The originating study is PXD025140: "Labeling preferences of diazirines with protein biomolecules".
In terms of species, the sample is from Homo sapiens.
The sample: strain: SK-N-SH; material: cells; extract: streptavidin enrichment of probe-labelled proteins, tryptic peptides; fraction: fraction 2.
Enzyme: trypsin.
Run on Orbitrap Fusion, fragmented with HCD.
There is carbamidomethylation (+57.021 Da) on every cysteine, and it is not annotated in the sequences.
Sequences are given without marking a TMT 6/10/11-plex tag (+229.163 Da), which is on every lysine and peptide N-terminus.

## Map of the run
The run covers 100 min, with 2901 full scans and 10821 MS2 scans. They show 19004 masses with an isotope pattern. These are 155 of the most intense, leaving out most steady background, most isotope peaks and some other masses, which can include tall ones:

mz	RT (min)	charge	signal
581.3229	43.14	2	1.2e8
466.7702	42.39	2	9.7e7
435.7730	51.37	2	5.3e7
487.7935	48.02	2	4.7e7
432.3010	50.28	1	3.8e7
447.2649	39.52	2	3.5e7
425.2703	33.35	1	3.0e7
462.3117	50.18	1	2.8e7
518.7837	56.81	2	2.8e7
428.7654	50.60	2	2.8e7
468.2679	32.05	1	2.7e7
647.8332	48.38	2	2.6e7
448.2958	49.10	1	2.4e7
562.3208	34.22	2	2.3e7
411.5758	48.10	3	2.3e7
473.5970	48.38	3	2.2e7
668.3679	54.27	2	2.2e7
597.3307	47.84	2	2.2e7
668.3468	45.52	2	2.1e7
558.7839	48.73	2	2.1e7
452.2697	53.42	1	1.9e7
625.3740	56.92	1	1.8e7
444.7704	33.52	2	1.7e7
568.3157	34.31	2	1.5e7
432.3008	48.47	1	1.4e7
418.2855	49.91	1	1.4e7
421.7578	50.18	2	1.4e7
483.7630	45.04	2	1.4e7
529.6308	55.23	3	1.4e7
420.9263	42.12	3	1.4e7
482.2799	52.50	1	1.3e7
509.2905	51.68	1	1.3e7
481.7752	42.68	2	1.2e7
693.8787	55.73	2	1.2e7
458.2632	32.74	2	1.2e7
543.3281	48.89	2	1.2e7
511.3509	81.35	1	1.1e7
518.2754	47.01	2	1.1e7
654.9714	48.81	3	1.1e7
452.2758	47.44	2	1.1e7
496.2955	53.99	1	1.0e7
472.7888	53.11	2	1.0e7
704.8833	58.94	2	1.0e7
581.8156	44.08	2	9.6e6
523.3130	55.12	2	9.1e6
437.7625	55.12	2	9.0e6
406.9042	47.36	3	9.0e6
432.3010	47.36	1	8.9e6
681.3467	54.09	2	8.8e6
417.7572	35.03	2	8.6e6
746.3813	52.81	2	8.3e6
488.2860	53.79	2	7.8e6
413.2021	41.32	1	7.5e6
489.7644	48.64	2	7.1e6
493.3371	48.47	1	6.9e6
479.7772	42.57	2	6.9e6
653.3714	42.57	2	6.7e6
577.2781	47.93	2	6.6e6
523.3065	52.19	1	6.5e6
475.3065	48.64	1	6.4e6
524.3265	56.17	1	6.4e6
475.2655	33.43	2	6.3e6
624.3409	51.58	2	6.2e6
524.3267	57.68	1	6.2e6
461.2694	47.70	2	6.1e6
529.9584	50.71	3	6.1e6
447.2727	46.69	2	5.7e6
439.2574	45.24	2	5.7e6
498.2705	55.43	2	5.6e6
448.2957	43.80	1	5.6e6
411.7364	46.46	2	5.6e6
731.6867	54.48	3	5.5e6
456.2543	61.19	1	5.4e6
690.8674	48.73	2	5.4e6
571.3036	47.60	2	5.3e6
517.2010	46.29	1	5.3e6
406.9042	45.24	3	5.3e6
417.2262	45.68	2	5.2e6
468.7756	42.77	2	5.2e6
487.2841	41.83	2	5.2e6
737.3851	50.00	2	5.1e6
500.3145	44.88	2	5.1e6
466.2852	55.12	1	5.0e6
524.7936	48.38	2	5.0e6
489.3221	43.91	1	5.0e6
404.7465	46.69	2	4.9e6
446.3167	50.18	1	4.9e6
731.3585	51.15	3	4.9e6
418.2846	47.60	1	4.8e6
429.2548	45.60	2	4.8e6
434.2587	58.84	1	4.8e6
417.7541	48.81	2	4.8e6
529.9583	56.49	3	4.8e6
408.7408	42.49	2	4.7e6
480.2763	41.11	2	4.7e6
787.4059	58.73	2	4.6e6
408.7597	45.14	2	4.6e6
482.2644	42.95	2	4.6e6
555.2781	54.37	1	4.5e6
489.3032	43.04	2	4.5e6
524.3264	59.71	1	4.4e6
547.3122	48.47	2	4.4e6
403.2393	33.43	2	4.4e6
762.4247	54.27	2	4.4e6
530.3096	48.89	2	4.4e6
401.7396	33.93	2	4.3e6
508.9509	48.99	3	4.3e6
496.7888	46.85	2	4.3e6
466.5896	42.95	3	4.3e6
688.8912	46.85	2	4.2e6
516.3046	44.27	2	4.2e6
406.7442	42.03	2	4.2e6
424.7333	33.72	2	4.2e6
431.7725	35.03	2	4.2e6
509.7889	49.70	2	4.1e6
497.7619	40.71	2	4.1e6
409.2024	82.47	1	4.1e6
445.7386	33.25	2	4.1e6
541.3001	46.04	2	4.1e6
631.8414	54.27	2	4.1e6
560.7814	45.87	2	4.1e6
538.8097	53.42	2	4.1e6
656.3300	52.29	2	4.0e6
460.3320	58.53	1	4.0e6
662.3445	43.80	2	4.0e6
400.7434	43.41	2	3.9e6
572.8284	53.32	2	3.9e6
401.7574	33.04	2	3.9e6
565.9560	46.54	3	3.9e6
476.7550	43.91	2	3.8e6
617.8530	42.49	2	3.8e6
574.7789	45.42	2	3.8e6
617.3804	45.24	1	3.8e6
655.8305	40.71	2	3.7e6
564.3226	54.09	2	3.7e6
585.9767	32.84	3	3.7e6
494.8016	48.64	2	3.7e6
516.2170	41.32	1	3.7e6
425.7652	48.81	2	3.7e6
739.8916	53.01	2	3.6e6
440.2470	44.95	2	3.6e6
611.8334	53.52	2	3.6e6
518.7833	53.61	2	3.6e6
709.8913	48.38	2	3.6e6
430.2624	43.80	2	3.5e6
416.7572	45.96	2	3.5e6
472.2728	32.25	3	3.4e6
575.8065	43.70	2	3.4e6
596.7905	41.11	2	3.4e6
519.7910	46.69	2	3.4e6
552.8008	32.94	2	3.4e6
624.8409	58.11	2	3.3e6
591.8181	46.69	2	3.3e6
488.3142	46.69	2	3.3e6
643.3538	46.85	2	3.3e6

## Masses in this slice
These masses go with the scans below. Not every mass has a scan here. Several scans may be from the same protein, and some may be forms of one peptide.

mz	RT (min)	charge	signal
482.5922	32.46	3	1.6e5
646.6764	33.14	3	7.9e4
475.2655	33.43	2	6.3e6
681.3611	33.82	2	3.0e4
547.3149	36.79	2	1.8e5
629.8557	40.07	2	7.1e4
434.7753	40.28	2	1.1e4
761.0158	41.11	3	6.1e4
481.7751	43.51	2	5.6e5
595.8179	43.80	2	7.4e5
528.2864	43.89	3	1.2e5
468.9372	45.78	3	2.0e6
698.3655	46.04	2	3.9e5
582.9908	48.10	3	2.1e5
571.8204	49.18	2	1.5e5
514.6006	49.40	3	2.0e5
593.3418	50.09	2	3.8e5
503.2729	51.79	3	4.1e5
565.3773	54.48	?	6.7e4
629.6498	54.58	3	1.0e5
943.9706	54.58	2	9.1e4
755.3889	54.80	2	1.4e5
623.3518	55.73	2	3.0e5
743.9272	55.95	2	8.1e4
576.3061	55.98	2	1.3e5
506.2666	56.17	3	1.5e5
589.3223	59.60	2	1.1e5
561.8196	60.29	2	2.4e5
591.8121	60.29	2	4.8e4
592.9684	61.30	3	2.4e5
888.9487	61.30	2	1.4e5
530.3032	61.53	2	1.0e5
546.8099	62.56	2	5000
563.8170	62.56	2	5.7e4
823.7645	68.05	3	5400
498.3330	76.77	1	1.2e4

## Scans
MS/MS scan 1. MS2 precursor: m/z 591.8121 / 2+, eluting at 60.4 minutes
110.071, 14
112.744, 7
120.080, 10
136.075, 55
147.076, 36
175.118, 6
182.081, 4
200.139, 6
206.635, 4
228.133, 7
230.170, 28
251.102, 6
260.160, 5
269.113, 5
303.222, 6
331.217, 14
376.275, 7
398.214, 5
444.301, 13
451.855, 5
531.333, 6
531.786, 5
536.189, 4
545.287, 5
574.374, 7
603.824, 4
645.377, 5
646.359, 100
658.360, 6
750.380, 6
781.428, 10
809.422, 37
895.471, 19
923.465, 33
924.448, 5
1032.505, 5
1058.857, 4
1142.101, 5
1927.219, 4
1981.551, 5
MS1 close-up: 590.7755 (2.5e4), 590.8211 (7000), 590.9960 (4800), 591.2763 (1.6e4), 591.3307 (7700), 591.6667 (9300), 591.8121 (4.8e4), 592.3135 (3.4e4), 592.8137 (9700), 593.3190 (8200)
Candidates, best first: {"TLSDYNIQ": "99%"}
Protein: Ubiquitin-ribosomal protein eS31 fusion protein (RPS27A, P62979) (or a close relative)
Annotation: imm(Y) = 136.075, y1+ = 147.076, NI-CO internal = 200.139, NI internal = 228.133, intact tag = 230.170, y2+ = 260.160, a1+ = 303.222, b1+ = 331.217, b2+ = 444.301, b3+ = 531.333, b4+ = 646.359, a5+ = 781.428, b5+ = 809.422, a6+ = 895.471, b6+ = 923.465

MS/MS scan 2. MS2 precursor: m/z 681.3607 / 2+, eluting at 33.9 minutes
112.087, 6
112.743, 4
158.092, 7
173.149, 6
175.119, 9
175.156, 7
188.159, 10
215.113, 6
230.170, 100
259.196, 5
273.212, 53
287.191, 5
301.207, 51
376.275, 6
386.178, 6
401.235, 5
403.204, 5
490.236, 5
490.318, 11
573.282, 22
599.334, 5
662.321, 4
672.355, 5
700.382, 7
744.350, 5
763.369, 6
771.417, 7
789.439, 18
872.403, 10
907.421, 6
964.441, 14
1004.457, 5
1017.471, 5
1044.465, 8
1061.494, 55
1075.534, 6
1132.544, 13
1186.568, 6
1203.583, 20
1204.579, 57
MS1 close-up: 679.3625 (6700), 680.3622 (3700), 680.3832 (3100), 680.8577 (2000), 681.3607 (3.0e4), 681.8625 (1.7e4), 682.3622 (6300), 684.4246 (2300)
Candidates, best first: {"GGGGDGGGQGGK": "99%"}
Protein: RNA 2'-O-methyltransferase FBLL1 (FBLL1, A6NHQ2)
Annotation: intact tag = 230.170, a1+ = 259.196, b1+ = 287.191, y1+ = 376.275, b3+ = 401.235, y3+ = 490.318, b5+ = 573.282, parent-H2O++ = 672.355, b8+ = 744.350, y7+ = 789.439, b9+ = 872.403, y11+ = 1075.534

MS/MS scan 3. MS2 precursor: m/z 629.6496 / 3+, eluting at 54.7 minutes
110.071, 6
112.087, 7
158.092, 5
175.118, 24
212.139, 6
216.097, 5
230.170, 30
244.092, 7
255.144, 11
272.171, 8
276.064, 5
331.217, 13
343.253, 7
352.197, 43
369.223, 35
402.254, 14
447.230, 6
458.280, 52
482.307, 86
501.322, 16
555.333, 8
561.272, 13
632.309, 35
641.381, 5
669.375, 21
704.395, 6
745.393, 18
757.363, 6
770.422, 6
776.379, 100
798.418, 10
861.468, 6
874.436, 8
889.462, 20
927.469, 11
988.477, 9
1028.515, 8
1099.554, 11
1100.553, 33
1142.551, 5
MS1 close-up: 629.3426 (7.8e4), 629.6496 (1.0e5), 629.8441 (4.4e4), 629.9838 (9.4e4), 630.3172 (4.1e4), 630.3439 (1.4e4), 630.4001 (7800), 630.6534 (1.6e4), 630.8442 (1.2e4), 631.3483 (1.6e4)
Candidates, best first: {"LDPNETNEIANANSR": "99%"}
Protein: Large ribosomal subunit protein eL19 (RPL19, P84098)
Annotation: imm(R-NH3) = 112.087, y1-NH3+ = 158.092, y1+ = 175.118, intact tag = 230.170, b1+ = 343.253, y4+ = 447.230, b2+ = 458.280, b3+ = 555.333, y5+ = 561.272, y6+ = 632.309, a4+ = 641.381, b4+ = 669.375, y7+ = 745.393, a5+ = 770.422, b5+ = 798.418, y8+ = 874.436, y9+ = 988.477, b8+ = 1142.551

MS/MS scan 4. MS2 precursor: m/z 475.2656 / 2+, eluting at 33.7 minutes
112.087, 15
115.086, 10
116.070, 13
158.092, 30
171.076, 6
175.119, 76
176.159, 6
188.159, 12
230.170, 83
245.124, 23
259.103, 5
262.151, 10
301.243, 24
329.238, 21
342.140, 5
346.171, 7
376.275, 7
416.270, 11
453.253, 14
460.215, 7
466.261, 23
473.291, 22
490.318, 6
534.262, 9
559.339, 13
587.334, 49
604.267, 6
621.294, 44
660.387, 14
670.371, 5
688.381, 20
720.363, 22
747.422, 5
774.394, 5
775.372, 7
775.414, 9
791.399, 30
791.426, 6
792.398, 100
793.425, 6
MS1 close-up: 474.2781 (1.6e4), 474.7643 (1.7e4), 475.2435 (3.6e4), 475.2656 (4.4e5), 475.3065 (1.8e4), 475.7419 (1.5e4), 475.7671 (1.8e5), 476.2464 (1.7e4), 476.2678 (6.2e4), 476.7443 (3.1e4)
Candidates, best first: {"VSGNTSR": "90%"}
Protein: Heterogeneous nuclear ribonucleoproteins C1/C2 (HNRNPC, P07910)
Annotation: imm(R-NH3) = 112.087, y1-NH3+ = 158.092, y1+ = 175.119, intact tag = 230.170, y2-NH3+ = 245.124, SGN internal = 259.103, y2+ = 262.151, a1+ = 301.243, b1+ = 329.238, y3-NH3+ = 346.171, b2+ = 416.270, y4-NH3+ = 460.215, parent-H2O++ = 466.261, b3+ = 473.291, y5+ = 534.262, a4+ = 559.339, b4+ = 587.334, y6-NH3+ = 604.267, y6+ = 621.294, a5+ = 660.387, b5-H2O+ = 670.371, b5+ = 688.381, a6+ = 747.422, b6+ = 775.414

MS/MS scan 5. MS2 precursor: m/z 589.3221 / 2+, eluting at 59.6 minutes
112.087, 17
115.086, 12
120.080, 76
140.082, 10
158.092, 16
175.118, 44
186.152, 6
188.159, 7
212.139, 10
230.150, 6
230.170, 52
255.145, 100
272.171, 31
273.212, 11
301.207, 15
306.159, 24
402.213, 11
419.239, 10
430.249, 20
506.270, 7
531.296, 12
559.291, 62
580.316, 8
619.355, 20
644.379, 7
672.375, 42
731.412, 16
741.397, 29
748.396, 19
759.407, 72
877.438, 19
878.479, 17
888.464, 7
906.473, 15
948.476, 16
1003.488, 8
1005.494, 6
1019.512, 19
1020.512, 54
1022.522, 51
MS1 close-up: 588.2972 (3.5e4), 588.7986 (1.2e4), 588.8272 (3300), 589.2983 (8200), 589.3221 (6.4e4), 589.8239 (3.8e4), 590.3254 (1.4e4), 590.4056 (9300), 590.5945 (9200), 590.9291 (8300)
Candidates, best first: {"AEELSFPR": "99%"}
Protein: Pyruvate carboxylase, mitochondrial (PC, P11498)
Annotation: imm(R-NH3) = 112.087, imm(F) = 120.080, y1-NH3+ = 158.092, y1+ = 175.118, intact tag = 230.170, y2-NH3+ = 255.145, y2+ = 272.171, a1+ = 273.212, b1+ = 301.207, y3-NH3+ = 402.213, y3+ = 419.239, b2+ = 430.249, y4+ = 506.270, a3+ = 531.296, b3+ = 559.291, parent-H2O++ = 580.316, y5+ = 619.355, a4+ = 644.379, b4+ = 672.375, a5+ = 731.412, b5-H2O+ = 741.397, y6+ = 748.396, b5+ = 759.407, y7+ = 877.438, a6+ = 878.479, b6-H2O+ = 888.464, b6+ = 906.473

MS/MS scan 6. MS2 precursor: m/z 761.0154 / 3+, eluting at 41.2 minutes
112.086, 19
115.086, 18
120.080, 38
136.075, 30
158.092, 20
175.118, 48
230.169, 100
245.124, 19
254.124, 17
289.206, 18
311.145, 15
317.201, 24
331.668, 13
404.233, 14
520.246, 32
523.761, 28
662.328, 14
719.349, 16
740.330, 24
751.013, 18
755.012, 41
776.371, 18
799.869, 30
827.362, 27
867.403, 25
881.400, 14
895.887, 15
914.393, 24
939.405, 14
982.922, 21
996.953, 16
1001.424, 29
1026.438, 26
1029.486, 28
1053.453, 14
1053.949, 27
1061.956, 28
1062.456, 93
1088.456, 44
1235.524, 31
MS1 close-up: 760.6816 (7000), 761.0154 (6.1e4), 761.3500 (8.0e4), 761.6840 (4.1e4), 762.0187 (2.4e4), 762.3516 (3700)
Candidates, best first: {"SSSGGGGGGGRFSSSSGYGGGSSR": "99%"}
Protein: Keratin, type I cytoskeletal 9 (KRT9, P35527) (or a close relative), a common contaminant
Annotation: imm(R-NH3) = 112.086, imm(F) = 120.080, imm(Y) = 136.075, y1-NH3+ = 158.092, y1+ = 175.118, intact tag = 230.169, y2-NH3+ = 245.124, a1+ = 289.206, b1+ = 317.201, b2+ = 404.233, y6+ = 520.246, b11++ = 523.761, b6+ = 662.328, b7+ = 719.349, y8+ = 740.330, parent-H2O+++ = 755.012, b8+ = 776.371, b17++ = 799.869, y9+ = 827.362, b18++ = 881.400, y21++ = 895.887, y10+ = 914.393, y22++ = 939.405, y23++ = 982.922, y11+ = 1001.424, b11-NH3+ = 1029.486, y12+ = 1088.456, y13+ = 1235.524

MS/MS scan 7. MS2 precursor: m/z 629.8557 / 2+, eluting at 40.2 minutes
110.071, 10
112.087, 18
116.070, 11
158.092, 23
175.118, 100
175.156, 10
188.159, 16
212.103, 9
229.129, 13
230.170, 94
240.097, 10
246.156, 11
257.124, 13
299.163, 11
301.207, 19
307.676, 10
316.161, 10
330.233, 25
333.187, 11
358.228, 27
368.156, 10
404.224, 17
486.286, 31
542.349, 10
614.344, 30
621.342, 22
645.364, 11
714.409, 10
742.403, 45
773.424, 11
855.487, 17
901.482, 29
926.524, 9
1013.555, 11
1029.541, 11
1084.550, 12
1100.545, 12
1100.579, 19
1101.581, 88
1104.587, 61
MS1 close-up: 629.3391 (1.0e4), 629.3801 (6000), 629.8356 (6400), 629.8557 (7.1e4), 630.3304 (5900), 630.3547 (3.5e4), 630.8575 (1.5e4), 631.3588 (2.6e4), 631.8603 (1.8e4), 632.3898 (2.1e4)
Candidates, best first: {"QQQQLASAR": "99%"}
Protein: Chromatin target of PRMT1 protein (CHTOP, Q9Y3Y2)
Annotation: imm(R-NH3) = 112.087, y1-NH3+ = 158.092, y1+ = 175.118, y2-NH3+ = 229.129, intact tag = 230.170, y2+ = 246.156, QQ internal = 257.124, y3-NH3+ = 316.161, a1+ = 330.233, y3+ = 333.187, b1+ = 358.228, y4+ = 404.224, b2+ = 486.286, b3+ = 614.344, parent-NH3++ = 621.342, y6+ = 645.364, a4+ = 714.409, b4+ = 742.403, y7+ = 773.424, b5+ = 855.487, y8+ = 901.482, b6+ = 926.524, b7+ = 1013.555

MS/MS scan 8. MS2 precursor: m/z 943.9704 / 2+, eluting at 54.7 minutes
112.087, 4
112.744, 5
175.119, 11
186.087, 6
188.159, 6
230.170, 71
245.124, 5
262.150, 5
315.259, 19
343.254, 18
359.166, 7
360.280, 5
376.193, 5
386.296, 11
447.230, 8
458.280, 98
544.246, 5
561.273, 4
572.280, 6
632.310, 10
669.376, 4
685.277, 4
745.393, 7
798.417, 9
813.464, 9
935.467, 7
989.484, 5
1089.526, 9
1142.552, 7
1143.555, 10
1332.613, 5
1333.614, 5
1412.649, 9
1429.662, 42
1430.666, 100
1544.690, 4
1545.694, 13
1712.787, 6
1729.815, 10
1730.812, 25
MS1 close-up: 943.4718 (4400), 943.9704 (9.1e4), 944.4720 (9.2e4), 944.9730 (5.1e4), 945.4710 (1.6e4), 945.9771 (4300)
The same neutral mass as scan 3, in a different charge state and at about the same time. The peaks in common include that scan's b4+, b5+, b8+, y1+, y4+, y5+, y6+ and y7+.
Candidates, best first: {"LDPNETNEIANANSR": "99%"}
Protein: Large ribosomal subunit protein eL19 (RPL19, P84098)
Annotation: imm(R-NH3) = 112.087, y1+ = 175.119, AN internal = 186.087, intact tag = 230.170, y2-NH3+ = 245.124, y2+ = 262.150, a1+ = 315.259, b1+ = 343.254, y3-NH3+ = 359.166, y3+ = 376.193, y4+ = 447.230, b2+ = 458.280, y5-NH3+ = 544.246, y5+ = 561.273, y6+ = 632.310, b4+ = 669.376, PNETNE internal = 685.277, y7+ = 745.393, b5+ = 798.417, parent-NH3++ = 935.467, y10+ = 1089.526, b8+ = 1142.552, b8+ iso1 = 1143.555, y12+ = 1332.613, y12+ iso1 = 1333.614, y13-NH3+ = 1412.649, y13+ = 1429.662, y14+ = 1544.690

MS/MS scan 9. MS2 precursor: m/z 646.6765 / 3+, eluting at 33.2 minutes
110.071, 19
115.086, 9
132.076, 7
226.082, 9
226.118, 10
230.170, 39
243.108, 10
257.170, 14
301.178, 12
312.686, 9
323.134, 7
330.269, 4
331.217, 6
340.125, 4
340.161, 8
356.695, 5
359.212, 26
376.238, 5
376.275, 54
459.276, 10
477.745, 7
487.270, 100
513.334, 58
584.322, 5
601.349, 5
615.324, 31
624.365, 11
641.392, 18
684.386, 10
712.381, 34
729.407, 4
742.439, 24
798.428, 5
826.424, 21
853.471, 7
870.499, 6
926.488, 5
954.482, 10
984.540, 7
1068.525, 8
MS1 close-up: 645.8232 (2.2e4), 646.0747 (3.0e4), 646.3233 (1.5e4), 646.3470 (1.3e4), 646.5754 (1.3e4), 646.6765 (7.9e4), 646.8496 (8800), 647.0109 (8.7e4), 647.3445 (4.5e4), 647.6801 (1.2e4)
Candidates, best first: {"EQPQNQNQTQHK": "99%"}
Protein: Ubiquitin-associated protein 2-like (UBAP2L, Q14157)
Annotation: imm(H) = 110.071, QP internal = 226.118, intact tag = 230.170, QN internal = 243.108, y2++ = 257.170, y3-NH3++ = 312.686, a1+ = 331.217, PQN internal = 340.161, b1+ = 359.212, y1+ = 376.275, a2+ = 459.276, b2+ = 487.270, y2+ = 513.334, b3+ = 584.322, y3-NH3+ = 624.365, y3+ = 641.392, a4+ = 684.386, b4+ = 712.381, y4+ = 742.439, a5+ = 798.428, b5+ = 826.424, y5-NH3+ = 853.471, y5+ = 870.499, a6+ = 926.488, b6+ = 954.482, y6+ = 984.540, b7+ = 1068.525

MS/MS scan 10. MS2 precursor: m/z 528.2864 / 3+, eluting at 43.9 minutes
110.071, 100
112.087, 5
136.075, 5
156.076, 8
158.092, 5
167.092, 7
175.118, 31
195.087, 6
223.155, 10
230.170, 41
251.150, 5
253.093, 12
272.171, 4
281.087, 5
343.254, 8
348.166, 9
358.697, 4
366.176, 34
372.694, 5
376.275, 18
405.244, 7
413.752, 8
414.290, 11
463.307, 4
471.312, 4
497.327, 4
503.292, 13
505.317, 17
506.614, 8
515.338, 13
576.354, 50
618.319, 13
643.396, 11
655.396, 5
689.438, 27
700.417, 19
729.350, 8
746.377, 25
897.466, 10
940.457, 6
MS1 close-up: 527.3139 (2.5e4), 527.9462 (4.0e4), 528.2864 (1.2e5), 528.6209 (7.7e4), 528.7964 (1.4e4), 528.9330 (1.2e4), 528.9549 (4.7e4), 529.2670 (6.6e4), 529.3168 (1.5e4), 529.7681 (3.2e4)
Candidates, best first: {"IATQGHQDQSIR": "99%"}
Protein: ATP-dependent RNA helicase DDX19A (DDX19A, Q9NUU7) (or a close relative)
Annotation: imm(H) = 110.071, imm(R-NH3) = 112.087, y1-NH3+ = 158.092, GH-CO internal = 167.092, y1+ = 175.118, GH internal = 195.087, intact tag = 230.170, b1+ = 343.254, b2+ = 414.290, b3-H2O+ = 497.327, y4+ = 503.292, b3+ = 515.338, y5+ = 618.319, b4+ = 643.396, b5+ = 700.417, y6-NH3+ = 729.350, y6+ = 746.377, y8+ = 940.457

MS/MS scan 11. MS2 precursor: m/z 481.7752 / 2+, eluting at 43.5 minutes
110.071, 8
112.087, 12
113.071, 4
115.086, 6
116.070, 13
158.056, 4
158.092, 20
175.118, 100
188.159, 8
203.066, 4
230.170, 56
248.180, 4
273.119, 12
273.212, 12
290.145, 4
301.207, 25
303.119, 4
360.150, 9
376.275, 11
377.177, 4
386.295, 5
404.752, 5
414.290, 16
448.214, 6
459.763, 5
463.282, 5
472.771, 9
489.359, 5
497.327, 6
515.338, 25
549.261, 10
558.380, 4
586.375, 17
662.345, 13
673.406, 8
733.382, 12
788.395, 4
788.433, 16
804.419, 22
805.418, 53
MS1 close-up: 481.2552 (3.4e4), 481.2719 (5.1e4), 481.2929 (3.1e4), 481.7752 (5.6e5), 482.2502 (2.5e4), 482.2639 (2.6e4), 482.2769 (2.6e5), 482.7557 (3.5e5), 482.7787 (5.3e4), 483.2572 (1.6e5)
Candidates, best first: {"ALTASDR": "99%"}
Protein: DNA-dependent protein kinase catalytic subunit (PRKDC, P78527)
Annotation: imm(R-NH3) = 112.087, y1-NH3+ = 158.092, y1+ = 175.118, SD internal = 203.066, intact tag = 230.170, y2-NH3+ = 273.119, a1+ = 273.212, y2+ = 290.145, b1+ = 301.207, y3-NH3+ = 360.150, y3+ = 377.177, a2+ = 386.295, b2+ = 414.290, y4+ = 448.214, parent-H2O++ = 472.771, b3-H2O+ = 497.327, b3+ = 515.338, y5+ = 549.261, a4+ = 558.380, b4+ = 586.375, y6+ = 662.345, b5+ = 673.406, b6+ = 788.433

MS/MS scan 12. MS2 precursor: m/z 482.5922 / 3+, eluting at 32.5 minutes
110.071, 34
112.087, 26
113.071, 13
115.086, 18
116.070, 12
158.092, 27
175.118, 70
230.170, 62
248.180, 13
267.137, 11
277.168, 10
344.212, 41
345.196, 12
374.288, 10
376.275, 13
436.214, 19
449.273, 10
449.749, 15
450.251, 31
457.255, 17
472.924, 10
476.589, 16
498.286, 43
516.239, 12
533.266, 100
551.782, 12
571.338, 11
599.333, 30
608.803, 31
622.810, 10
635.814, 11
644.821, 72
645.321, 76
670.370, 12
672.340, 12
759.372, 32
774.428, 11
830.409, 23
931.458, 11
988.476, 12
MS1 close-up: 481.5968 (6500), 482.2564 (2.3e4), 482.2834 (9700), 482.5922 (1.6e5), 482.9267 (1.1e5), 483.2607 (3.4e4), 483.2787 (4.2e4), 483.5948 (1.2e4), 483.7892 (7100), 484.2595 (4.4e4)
Candidates, best first: {"GGPGTASRPSSSR": "99%"}
Protein: Vimentin (VIM, P08670)
Annotation: imm(R-NH3) = 112.087, y1-NH3+ = 158.092, y1+ = 175.118, intact tag = 230.170, y5++ = 267.137, b2+ = 344.212, y4+ = 436.214, b8++ = 457.255, parent-H2O+++ = 476.589, b4+ = 498.286, y5-NH3+ = 516.239, y5+ = 533.266, y11++ = 551.782, a5+ = 571.338, b5+ = 599.333, b6+ = 670.370, y6-NH3+ = 672.340, y7-NH3+ = 759.372, y8-NH3+ = 830.409, y9-NH3+ = 931.458, y10-NH3+ = 988.476

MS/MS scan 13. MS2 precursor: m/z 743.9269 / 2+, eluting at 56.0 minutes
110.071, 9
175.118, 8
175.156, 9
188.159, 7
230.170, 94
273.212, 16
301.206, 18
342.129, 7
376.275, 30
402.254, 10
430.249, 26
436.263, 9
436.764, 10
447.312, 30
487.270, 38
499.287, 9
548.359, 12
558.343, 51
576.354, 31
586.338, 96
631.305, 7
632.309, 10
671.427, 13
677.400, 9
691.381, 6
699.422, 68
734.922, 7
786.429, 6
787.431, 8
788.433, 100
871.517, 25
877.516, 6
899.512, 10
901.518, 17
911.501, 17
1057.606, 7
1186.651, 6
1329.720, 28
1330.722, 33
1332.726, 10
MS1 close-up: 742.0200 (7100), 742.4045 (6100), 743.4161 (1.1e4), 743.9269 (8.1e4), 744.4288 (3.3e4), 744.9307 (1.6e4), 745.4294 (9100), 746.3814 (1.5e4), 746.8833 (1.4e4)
Candidates, best first: {"AEGVIPDEAK": "99%"}
Protein: Serine/arginine-rich splicing factor 11 (SRSF11, Q05519)
Annotation: intact tag = 230.170, a1+ = 273.212, b1+ = 301.206, PDE internal = 342.129, y1+ = 376.275, a2+ = 402.254, b2+ = 430.249, y2+ = 447.312, b3+ = 487.270, y3-H2O+ = 558.343, y3+ = 576.354, b4+ = 586.338, a5+ = 671.427, y4+ = 691.381, b5+ = 699.422, parent-H2O++ = 734.922, y5+ = 788.433, y6+ = 901.518, b7+ = 911.501, y8+ = 1057.606, y9+ = 1186.651

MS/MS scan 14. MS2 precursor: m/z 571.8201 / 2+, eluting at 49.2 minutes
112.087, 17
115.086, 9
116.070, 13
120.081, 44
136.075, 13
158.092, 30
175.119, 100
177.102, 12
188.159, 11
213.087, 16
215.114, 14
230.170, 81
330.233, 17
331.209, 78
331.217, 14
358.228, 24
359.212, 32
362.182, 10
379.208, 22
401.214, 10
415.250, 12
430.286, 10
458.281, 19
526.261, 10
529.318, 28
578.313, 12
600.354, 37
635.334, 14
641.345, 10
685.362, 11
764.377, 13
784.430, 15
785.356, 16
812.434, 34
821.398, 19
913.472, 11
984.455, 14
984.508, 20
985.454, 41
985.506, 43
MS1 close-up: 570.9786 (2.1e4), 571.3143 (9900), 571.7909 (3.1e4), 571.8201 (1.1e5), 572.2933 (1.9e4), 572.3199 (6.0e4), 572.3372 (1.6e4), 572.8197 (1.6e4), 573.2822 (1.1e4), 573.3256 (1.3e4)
Candidates, best first: {"EVAAPDVGR": "90%"}
Protein: Flotillin-2 (FLOT2, Q14254)
Annotation: imm(R-NH3) = 112.087, y1-NH3+ = 158.092, y1+ = 175.119, PD internal = 213.087, y2-NH3+ = 215.114, intact tag = 230.170, y3+ = 331.209, a1+ = 331.217, b1+ = 359.212, a2+ = 430.286, b2+ = 458.281, y5-NH3+ = 526.261, b3+ = 529.318, b4+ = 600.354, y7+ = 685.362, y8+ = 784.430, b6+ = 812.434

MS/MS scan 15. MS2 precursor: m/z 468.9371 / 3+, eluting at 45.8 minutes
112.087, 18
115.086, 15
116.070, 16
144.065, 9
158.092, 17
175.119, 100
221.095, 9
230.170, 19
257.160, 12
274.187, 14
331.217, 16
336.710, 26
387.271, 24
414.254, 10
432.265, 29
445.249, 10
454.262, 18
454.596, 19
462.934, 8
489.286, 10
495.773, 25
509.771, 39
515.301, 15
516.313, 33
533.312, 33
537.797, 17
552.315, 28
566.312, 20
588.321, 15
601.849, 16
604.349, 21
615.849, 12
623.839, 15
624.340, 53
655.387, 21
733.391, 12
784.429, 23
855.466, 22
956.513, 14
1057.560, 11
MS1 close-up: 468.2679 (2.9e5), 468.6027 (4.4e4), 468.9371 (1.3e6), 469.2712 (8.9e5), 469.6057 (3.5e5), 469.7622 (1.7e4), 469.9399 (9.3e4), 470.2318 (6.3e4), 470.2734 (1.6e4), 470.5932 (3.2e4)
Candidates, best first: {"TTTAEREIVR": "99%"}
Protein: Actin, cytoplasmic 2 (ACTG1, P63261) (or a close relative)
Annotation: imm(R-NH3) = 112.087, y1-NH3+ = 158.092, y1+ = 175.119, intact tag = 230.170, y2-NH3+ = 257.160, y2+ = 274.187, b1+ = 331.217, y5++ = 336.710, y3+ = 387.271, b2-H2O+ = 414.254, b2+ = 432.265, b6++ = 445.249, parent-H2O+++ = 462.934, b7++ = 509.771, b3-H2O+ = 515.301, y4+ = 516.313, b3+ = 533.312, y9++ = 537.797, b8++ = 566.312, b4+ = 604.349, b9++ = 615.849, y5-NH3+ = 655.387, b5+ = 733.391, y6-NH3+ = 784.429, y7-NH3+ = 855.466, y8-NH3+ = 956.513, y9-NH3+ = 1057.560

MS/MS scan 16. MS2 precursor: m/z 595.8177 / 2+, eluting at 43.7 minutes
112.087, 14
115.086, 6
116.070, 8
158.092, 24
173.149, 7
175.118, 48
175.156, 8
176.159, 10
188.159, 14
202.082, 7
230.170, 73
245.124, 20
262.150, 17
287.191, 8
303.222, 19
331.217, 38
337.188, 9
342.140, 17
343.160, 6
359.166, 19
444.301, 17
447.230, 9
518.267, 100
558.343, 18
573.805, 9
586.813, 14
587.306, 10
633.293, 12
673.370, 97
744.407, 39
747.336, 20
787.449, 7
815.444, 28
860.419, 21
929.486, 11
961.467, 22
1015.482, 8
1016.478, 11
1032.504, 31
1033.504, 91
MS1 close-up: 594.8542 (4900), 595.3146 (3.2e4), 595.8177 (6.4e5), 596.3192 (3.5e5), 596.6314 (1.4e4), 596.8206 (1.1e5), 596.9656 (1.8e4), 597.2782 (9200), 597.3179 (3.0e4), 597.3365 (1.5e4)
Candidates, best first: {"TLNDAANSR": "99%"}
Protein: Leucine-rich PPR motif-containing protein, mitochondrial (LRPPRC, P42704)
Annotation: imm(R-NH3) = 112.087, y1-NH3+ = 158.092, y1+ = 175.118, NS internal = 202.082, intact tag = 230.170, y2-NH3+ = 245.124, y2+ = 262.150, a1+ = 303.222, b1+ = 331.217, LND internal = 343.160, y3-NH3+ = 359.166, b2+ = 444.301, y4+ = 447.230, y5+ = 518.267, b3+ = 558.343, parent-H2O++ = 586.813, parent-NH3++ = 587.306, y6+ = 633.293, b4+ = 673.370, b5+ = 744.407, y7+ = 747.336, a6+ = 787.449, b6+ = 815.444, y8+ = 860.419, b7+ = 929.486

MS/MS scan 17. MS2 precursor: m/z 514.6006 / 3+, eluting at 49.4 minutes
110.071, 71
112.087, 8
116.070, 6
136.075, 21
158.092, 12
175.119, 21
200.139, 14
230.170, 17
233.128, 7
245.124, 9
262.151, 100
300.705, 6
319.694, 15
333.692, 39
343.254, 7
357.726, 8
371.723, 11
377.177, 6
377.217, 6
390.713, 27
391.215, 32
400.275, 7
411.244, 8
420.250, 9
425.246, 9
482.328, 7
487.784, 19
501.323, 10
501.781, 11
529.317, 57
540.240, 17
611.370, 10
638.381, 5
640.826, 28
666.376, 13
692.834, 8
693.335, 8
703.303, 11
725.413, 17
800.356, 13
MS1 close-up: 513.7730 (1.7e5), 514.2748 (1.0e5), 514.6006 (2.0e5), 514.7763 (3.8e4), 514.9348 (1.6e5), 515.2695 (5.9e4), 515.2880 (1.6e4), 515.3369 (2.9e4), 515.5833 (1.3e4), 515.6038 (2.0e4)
Candidates, best first: {"LRENPYYDSR": "99%"}
Protein: Clathrin heavy chain 1 (CLTC, Q00610)
Annotation: imm(R-NH3) = 112.087, imm(Y) = 136.075, y1-NH3+ = 158.092, y1+ = 175.119, intact tag = 230.170, y2-NH3+ = 245.124, y2+ = 262.151, b1+ = 343.254, b4++ = 371.723, y3+ = 377.177, b5-H2O++ = 411.244, b5++ = 420.250, b2-NH3+ = 482.328, b6++ = 501.781, y4+ = 540.240, b3-NH3+ = 611.370, b8++ = 640.826, y5+ = 703.303, b4-NH3+ = 725.413, y6+ = 800.356

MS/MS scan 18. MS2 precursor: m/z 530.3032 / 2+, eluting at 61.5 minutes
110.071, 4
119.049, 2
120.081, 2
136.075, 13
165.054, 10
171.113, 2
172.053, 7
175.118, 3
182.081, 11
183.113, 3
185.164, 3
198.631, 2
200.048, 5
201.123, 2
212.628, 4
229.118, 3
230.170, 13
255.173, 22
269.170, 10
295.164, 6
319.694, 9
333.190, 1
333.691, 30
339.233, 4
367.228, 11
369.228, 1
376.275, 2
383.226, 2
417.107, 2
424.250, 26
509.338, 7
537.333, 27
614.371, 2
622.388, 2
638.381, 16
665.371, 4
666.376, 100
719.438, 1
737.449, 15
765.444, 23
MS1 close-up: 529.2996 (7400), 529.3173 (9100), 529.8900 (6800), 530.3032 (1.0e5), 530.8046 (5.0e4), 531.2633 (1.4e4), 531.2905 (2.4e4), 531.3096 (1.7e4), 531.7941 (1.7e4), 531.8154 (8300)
Candidates, best first: {"HGLEVIY": "99%"}
Protein: Heat shock protein HSP 90-alpha (HSP90AA1, P07900) (or a close relative)
Annotation: imm(H) = 110.071, imm(Y) = 136.075, GL internal = 171.113, y1+ = 182.081, EV-CO internal = 201.123, EV internal = 229.118, intact tag = 230.170, y2+ = 295.164, b4++ = 333.691, a1+ = 339.233, b1+ = 367.228, b5++ = 383.226, b2+ = 424.250, a3+ = 509.338, b3+ = 537.333, a4+ = 638.381, b4+ = 666.376, a5+ = 737.449, b5+ = 765.444

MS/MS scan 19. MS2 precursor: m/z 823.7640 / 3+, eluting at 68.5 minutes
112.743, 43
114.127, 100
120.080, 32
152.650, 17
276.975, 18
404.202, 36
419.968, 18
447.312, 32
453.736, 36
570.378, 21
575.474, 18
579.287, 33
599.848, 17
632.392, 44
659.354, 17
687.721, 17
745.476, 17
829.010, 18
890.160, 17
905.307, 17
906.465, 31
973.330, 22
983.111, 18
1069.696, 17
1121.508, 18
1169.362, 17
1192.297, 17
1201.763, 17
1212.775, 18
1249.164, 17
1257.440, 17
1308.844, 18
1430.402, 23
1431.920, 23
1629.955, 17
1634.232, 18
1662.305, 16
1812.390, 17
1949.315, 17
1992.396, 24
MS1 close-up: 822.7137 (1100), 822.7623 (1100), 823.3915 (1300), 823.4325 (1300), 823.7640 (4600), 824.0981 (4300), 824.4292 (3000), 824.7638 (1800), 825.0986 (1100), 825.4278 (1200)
Candidates, best first: unidentified

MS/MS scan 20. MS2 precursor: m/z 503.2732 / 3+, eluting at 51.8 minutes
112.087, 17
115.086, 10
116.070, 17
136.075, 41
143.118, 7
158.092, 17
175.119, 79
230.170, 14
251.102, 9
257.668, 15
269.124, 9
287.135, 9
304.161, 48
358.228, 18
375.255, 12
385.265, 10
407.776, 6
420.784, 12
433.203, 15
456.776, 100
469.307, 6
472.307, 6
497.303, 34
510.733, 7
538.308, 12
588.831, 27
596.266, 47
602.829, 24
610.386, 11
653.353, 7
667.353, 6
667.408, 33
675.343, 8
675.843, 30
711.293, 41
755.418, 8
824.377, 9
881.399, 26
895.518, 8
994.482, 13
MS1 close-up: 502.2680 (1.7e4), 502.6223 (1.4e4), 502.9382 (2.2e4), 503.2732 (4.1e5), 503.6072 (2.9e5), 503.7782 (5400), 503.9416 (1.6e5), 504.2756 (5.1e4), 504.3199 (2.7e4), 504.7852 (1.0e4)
Candidates, best first: {"QRLGLDYEER": "99%"}
Protein: Prohibitin-2 (PHB2, Q99623)
Annotation: imm(R-NH3) = 112.087, imm(Y) = 136.075, y1-NH3+ = 158.092, y1+ = 175.119, intact tag = 230.170, b2++ = 257.668, y2-NH3+ = 287.135, y2+ = 304.161, b1+ = 358.228, y3+ = 433.203, b6++ = 456.776, b2-NH3+ = 497.303, b7++ = 538.308, y4+ = 596.266, b8++ = 602.829, b3-NH3+ = 610.386, b9++ = 667.353, b4-NH3+ = 667.408, y5+ = 711.293, y6+ = 824.377, y7+ = 881.399, b6-NH3+ = 895.518, y8+ = 994.482

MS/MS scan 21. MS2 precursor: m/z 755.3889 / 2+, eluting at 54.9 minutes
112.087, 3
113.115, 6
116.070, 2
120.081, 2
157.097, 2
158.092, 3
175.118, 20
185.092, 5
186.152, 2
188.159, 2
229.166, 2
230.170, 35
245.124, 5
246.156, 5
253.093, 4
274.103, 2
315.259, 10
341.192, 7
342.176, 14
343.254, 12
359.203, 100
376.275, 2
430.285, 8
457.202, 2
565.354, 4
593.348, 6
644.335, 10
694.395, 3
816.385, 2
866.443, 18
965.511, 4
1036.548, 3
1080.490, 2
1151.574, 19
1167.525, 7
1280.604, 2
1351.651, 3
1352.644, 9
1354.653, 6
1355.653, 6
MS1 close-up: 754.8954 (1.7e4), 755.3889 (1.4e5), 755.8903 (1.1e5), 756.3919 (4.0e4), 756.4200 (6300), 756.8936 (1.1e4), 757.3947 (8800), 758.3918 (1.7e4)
Candidates, best first: {"ISYTGDVADPSR": "99%"}
Protein: Pyruvate carboxylase, mitochondrial (PC, P11498)
Annotation: imm(R-NH3) = 112.087, PS-CO internal = 157.097, y1-NH3+ = 158.092, y1+ = 175.118, PS internal = 185.092, intact tag = 230.170, y2-NH3+ = 245.124, TGD internal = 274.103, a1+ = 315.259, y3-H2O+ = 341.192, y3-NH3+ = 342.176, b1+ = 343.254, y3+ = 359.203, b2+ = 430.285, y4-NH3+ = 457.202, a3+ = 565.354, b3+ = 593.348, y6+ = 644.335, b4+ = 694.395, y8+ = 816.385, b6+ = 866.443, b7+ = 965.511, b8+ = 1036.548, y10+ = 1080.490, b9+ = 1151.574, y11+ = 1167.525

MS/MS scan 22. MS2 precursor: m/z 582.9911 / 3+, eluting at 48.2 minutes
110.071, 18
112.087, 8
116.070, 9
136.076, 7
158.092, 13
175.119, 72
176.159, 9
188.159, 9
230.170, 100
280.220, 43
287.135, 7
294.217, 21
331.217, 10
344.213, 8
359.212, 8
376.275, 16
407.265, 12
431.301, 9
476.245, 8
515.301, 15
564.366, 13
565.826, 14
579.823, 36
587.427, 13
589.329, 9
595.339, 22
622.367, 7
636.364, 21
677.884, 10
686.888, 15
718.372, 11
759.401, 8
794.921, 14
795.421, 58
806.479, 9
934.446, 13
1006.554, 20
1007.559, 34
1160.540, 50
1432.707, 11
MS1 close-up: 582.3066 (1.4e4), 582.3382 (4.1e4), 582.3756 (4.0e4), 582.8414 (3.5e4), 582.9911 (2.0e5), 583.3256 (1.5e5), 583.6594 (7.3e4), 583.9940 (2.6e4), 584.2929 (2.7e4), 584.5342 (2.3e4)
Candidates, best first: {"KPESEELTAER": "99%"}
Protein: Protein disulfide-isomerase (P4HB, P07237)
Annotation: imm(R-NH3) = 112.087, y1-NH3+ = 158.092, y1+ = 175.119, intact tag = 230.170, y2-NH3+ = 287.135, b1++ = 294.217, b3++ = 407.265, y4+ = 476.245, b5++ = 515.301, b6++ = 579.823, b1+ = 587.427, y5+ = 589.329, b7++ = 636.364, b8-H2O++ = 677.884, b8++ = 686.888, y6+ = 718.372, y8+ = 934.446, y10+ = 1160.540

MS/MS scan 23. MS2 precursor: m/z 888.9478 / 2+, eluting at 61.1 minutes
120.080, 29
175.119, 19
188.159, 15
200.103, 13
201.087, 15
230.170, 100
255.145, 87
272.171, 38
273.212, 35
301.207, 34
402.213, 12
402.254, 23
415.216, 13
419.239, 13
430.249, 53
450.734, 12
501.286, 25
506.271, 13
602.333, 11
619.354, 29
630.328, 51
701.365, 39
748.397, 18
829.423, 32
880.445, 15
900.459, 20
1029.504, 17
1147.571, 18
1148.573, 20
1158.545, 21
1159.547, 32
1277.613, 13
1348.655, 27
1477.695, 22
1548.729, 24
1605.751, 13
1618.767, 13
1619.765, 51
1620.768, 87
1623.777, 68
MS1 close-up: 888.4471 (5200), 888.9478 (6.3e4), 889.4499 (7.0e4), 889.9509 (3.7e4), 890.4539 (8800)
Relative to scan 5, the neutral mass is about 599.25 Da heavier. Recurring here: scan 5's b1+, b2+, y1+, y2+, y3+, y4+, y5+ and y6+. Moved by the same mass: scan 5's b3+ to 1158.545 (b9+ here).
Candidates, best first: {"AEAEAQAEELSFPR": "99%"}
Protein: Pyruvate carboxylase, mitochondrial (PC, P11498)
Annotation: imm(F) = 120.080, y1+ = 175.119, AQ internal = 200.103, EA internal = 201.087, intact tag = 230.170, y2-NH3+ = 255.145, y2+ = 272.171, a1+ = 273.212, b1+ = 301.207, y3-NH3+ = 402.213, a2+ = 402.254, y3+ = 419.239, b2+ = 430.249, b3+ = 501.286, y4+ = 506.271, y5-NH3+ = 602.333, y5+ = 619.354, b4+ = 630.328, b5+ = 701.365, y6+ = 748.397, b6+ = 829.423, parent-NH3++ = 880.445, b7+ = 900.459, b8+ = 1029.504, y10+ = 1147.571, y10+ iso1 = 1148.573, b9+ = 1158.545

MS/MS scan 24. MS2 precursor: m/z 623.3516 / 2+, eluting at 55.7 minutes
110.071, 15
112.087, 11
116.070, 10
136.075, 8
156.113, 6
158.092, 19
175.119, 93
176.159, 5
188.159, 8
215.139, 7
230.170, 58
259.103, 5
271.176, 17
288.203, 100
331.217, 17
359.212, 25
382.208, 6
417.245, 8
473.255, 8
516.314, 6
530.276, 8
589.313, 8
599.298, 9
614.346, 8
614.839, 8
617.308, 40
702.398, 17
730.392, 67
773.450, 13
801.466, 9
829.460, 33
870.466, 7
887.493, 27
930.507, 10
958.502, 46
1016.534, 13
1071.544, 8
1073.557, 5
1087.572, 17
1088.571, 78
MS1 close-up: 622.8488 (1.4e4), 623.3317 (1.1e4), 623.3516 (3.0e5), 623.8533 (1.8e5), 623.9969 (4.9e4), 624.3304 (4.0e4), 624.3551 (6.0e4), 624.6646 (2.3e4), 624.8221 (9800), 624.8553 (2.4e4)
Candidates, best first: {"ENGSLVEIR": "99%"}
Protein: Large ribosomal subunit protein uL6 (RPL9, P32969)
Annotation: imm(R-NH3) = 112.087, y1-NH3+ = 158.092, y1+ = 175.119, intact tag = 230.170, NGS internal = 259.103, y2-NH3+ = 271.176, y2+ = 288.203, a1+ = 331.217, b1+ = 359.212, y3+ = 417.245, b2+ = 473.255, y4+ = 516.314, b3+ = 530.276, a4+ = 589.313, b4-H2O+ = 599.298, parent-H2O++ = 614.346, parent-NH3++ = 614.839, b4+ = 617.308, a5+ = 702.398, b5+ = 730.392, y7+ = 773.450, a6+ = 801.466, b6+ = 829.460, y8-NH3+ = 870.466, y8+ = 887.493, a7+ = 930.507, b7+ = 958.502

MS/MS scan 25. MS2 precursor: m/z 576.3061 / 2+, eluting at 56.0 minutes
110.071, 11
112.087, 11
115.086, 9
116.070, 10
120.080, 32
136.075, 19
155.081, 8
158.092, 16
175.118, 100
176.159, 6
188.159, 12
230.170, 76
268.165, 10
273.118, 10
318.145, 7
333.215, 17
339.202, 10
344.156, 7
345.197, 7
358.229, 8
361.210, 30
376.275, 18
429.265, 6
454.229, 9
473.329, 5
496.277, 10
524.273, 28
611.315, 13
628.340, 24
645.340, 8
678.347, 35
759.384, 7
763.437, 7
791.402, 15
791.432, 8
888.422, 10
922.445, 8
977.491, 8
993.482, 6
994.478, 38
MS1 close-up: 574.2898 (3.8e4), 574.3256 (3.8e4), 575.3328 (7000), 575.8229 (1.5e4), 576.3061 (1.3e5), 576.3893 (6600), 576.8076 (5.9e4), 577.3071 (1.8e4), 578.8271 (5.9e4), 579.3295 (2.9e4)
Candidates, best first: {"MYPGIADR": "99%"}
Protein: Actin, cytoplasmic 2 (ACTG1, P63261) (or a close relative)
Annotation: imm(R-NH3) = 112.087, imm(Y) = 136.075, PG internal = 155.081, y1-NH3+ = 158.092, y1+ = 175.118, intact tag = 230.170, PGI internal = 268.165, y2-NH3+ = 273.118, YPG internal = 318.145, a1+ = 333.215, PGIA internal = 339.202, y3-NH3+ = 344.156, b1+ = 361.210, PGIAD internal = 454.229, a2+ = 496.277, b2+ = 524.273, y6-NH3+ = 611.315, y6+ = 628.340, b4+ = 678.347, a5+ = 763.437, y7+ = 791.402, b5+ = 791.432, b7+ = 977.491

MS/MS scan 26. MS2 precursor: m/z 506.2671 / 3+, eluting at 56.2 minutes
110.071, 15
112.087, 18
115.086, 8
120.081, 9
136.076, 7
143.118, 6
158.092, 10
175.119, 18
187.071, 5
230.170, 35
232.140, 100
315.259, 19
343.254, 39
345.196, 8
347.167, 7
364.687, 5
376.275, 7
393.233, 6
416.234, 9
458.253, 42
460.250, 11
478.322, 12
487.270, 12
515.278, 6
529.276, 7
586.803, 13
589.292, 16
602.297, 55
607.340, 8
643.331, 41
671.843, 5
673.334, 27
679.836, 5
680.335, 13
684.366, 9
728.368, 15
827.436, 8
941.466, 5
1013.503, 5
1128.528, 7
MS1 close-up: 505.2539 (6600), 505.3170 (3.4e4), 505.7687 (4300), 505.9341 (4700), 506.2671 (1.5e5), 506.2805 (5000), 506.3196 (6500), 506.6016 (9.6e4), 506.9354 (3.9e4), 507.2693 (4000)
Candidates, best first: {"DAADAVRELDGR": "99%"}
Protein: Serine/arginine-rich splicing factor 3 (SRSF3, P84103)
Annotation: imm(R-NH3) = 112.087, y1-NH3+ = 158.092, y1+ = 175.119, AD internal = 187.071, intact tag = 230.170, y2+ = 232.140, b1+ = 345.196, y3+ = 347.167, y6-NH3++ = 364.687, b2+ = 416.234, y8++ = 458.253, y4+ = 460.250, b3+ = 487.270, b8++ = 529.276, y11++ = 586.803, y5+ = 589.292, b4+ = 602.297, b10++ = 643.331, b11++ = 671.843, b5+ = 673.334, y6-NH3+ = 728.368, y7-NH3+ = 827.436, y9-NH3+ = 1013.503

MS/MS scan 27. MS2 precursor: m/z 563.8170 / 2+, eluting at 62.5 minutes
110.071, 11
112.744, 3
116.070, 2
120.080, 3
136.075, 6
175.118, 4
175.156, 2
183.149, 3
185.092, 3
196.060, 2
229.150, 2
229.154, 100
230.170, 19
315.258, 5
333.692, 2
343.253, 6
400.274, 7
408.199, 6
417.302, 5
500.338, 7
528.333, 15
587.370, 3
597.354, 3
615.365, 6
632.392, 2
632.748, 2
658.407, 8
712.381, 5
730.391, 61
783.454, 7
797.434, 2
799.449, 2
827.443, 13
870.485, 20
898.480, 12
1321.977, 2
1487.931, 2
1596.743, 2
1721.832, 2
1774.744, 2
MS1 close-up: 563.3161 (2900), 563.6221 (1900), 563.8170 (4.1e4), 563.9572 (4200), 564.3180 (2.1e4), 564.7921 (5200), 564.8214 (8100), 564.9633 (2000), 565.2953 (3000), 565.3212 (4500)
Candidates, best first: {"LGQSDPAPL": "99%"}
Protein: Transketolase (TKT, P29401)
Annotation: y2+ = 229.154, intact tag = 230.170, a1+ = 315.258, b1+ = 343.253, b2+ = 400.274, a3+ = 500.338, b3+ = 528.333, a4+ = 587.370, b4-H2O+ = 597.354, b4+ = 615.365, b5-H2O+ = 712.381, b5+ = 730.391, a6+ = 799.449, b6+ = 827.443, a7+ = 870.485, b7+ = 898.480

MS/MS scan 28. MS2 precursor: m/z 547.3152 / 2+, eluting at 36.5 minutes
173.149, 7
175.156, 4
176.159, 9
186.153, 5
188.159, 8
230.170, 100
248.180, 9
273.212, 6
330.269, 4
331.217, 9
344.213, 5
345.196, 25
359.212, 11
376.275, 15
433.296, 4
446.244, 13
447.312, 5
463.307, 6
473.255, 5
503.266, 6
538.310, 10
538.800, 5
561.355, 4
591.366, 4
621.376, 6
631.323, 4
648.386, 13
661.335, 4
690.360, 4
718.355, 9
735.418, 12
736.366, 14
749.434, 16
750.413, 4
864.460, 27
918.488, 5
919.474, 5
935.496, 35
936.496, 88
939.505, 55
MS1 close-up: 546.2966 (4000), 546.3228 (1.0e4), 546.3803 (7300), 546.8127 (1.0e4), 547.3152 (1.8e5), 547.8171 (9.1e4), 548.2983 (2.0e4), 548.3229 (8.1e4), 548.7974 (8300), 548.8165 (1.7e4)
Candidates, best first: {"ESSGAGK": "99%"}
Protein: Keratin, type I cytoskeletal 9 (KRT9, P35527) (or a close relative), a common contaminant
Annotation: intact tag = 230.170, a1+ = 331.217, b1+ = 359.212, y1+ = 376.275, y2+ = 433.296, b2+ = 446.244, parent-H2O++ = 538.310, parent-NH3++ = 538.800, y4+ = 561.355, y5+ = 648.386, b5+ = 661.335, a6+ = 690.360, b6+ = 718.355, y6+ = 735.418

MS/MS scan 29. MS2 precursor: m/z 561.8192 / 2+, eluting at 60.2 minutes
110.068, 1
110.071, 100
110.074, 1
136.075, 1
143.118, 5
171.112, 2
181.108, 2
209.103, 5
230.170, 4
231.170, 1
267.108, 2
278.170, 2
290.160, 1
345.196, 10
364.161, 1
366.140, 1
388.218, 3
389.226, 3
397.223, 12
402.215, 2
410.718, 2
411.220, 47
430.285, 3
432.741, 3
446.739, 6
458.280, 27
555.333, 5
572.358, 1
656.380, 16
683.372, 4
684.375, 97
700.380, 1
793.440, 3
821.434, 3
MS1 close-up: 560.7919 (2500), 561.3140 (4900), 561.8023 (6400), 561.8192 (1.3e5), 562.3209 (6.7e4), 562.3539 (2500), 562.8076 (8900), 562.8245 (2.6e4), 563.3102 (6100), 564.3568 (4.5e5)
Candidates, best first: {"DLPEHAVL": "99%"}
Protein: Heterogeneous nuclear ribonucleoprotein U (HNRNPU, Q00839)
Annotation: imm(H) = 110.071, AV-CO internal = 143.118, AV internal = 171.112, HA-CO internal = 181.108, HA internal = 209.103, intact tag = 230.170, y2+ = 231.170, EH internal = 267.108, b1+ = 345.196, PEH internal = 364.161, b5-H2O++ = 402.215, b5++ = 411.220, a2+ = 430.285, b6++ = 446.739, b2+ = 458.280, b3+ = 555.333, a4+ = 656.380, b4+ = 684.375, a5+ = 793.440, b5+ = 821.434

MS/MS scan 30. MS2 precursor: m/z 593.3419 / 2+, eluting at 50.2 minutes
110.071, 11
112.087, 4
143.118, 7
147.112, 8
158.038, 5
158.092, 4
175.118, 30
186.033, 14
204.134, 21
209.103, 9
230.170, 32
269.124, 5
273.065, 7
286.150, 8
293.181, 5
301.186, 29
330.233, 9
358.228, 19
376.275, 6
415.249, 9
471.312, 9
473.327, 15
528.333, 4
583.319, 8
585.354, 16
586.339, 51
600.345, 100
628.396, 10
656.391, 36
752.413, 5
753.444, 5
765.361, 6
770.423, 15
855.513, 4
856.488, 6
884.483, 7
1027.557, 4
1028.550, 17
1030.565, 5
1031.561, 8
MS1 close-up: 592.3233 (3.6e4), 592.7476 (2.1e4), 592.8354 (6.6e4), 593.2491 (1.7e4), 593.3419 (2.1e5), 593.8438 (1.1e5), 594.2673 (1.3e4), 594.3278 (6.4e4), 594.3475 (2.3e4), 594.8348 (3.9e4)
Candidates, best first: unidentified

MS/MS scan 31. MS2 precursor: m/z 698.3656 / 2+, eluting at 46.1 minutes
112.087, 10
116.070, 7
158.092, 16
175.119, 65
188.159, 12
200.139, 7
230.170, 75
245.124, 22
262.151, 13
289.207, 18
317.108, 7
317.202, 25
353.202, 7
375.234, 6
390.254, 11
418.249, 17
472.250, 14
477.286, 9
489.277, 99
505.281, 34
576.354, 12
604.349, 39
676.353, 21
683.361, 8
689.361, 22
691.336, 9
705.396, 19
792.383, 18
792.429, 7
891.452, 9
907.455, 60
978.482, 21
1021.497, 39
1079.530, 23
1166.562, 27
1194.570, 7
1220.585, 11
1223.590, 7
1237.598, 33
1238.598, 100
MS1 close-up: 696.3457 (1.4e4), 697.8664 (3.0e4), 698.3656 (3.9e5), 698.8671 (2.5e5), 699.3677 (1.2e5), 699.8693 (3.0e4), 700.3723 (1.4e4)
Candidates, best first: {"STSVTSDNLSR": "99%"}
Protein: Microtubule-associated protein RP/EB family member 1 (MAPRE1, Q15691)
Annotation: imm(R-NH3) = 112.087, y1-NH3+ = 158.092, y1+ = 175.119, intact tag = 230.170, y2-NH3+ = 245.124, y2+ = 262.151, a1+ = 289.207, SDN internal = 317.108, b1+ = 317.202, y3+ = 375.234, a2+ = 390.254, b2+ = 418.249, y4-NH3+ = 472.250, a3+ = 477.286, y4+ = 489.277, b3+ = 505.281, a4+ = 576.354, b4+ = 604.349, parent-H2O++ = 689.361, y6+ = 691.336, b5+ = 705.396, y7+ = 792.383, b6+ = 792.429, y8+ = 891.452, b7+ = 907.455, y9+ = 978.482, b8+ = 1021.497, y10+ = 1079.530

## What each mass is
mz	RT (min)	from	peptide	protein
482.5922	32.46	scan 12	GGPGTASRPSSSR	VIM
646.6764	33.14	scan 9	EQPQNQNQTQHK	UBAP2L
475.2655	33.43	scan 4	VSGNTSR	HNRNPC
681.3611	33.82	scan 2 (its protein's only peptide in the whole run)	GGGGDGGGQGGK	FBLL1 (rests on one peptide)
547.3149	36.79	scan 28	ESSGAGK	KRT9 (or a close relative), a contaminant
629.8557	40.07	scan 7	QQQQLASAR	CHTOP
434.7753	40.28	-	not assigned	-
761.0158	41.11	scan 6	SSSGGGGGGGRFSSSSGYGGGSSR	KRT9 (or a close relative), a contaminant
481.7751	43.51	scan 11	ALTASDR	PRKDC
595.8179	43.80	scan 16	TLNDAANSR	LRPPRC
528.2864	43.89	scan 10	IATQGHQDQSIR	DDX19A (or a close relative)
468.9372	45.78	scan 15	TTTAEREIVR	ACTG1 (or a close relative)
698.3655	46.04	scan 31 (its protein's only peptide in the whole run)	STSVTSDNLSR	MAPRE1 (rests on one peptide)
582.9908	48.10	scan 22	KPESEELTAER	P4HB
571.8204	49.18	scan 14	EVAAPDVGR	FLOT2
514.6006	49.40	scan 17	LRENPYYDSR	CLTC
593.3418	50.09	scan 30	not assigned	-
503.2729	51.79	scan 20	QRLGLDYEER	PHB2
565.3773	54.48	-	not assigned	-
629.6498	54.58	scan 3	LDPNETNEIANANSR	RPL19
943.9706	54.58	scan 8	LDPNETNEIANANSR	RPL19
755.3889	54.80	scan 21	ISYTGDVADPSR	PC
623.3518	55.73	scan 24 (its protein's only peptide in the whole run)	ENGSLVEIR	RPL9 (rests on one peptide)
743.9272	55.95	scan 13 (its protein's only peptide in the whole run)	AEGVIPDEAK	SRSF11 (rests on one peptide)
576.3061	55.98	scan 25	MYPGIADR	ACTG1 (or a close relative)
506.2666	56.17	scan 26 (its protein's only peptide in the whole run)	DAADAVRELDGR	SRSF3 (rests on one peptide)
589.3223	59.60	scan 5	AEELSFPR	PC
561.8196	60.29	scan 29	DLPEHAVL	HNRNPU
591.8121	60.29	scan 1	TLSDYNIQ	RPS27A (or a close relative)
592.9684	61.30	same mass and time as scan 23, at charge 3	AEAEAQAEELSFPR	PC
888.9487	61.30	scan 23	AEAEAQAEELSFPR	PC
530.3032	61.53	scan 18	HGLEVIY	HSP90AA1 (or a close relative)
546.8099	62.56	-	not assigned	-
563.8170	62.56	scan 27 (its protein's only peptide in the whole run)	LGQSDPAPL	TKT (rests on one peptide)
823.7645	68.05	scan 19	not assigned	-
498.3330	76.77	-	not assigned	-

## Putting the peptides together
- Scans 5, 21 and 23: 3 peptides of Pyruvate carboxylase, mitochondrial (PC, P11498). These scans cover residues 704-715 and 929-942 of its 1178 residues.
- Scans 6 and 28: 2 peptides of Keratin, type I cytoskeletal 9 (KRT9, P35527), a common contaminant. These scans cover residues 36-59 and 466-472 of its 623 residues.
- Scans 15 and 25: 2 peptides of Actin, cytoplasmic 2 (ACTG1, P63261). These scans cover residues 201-210 and 305-312 of its 375 residues. Each could also come from a close relative.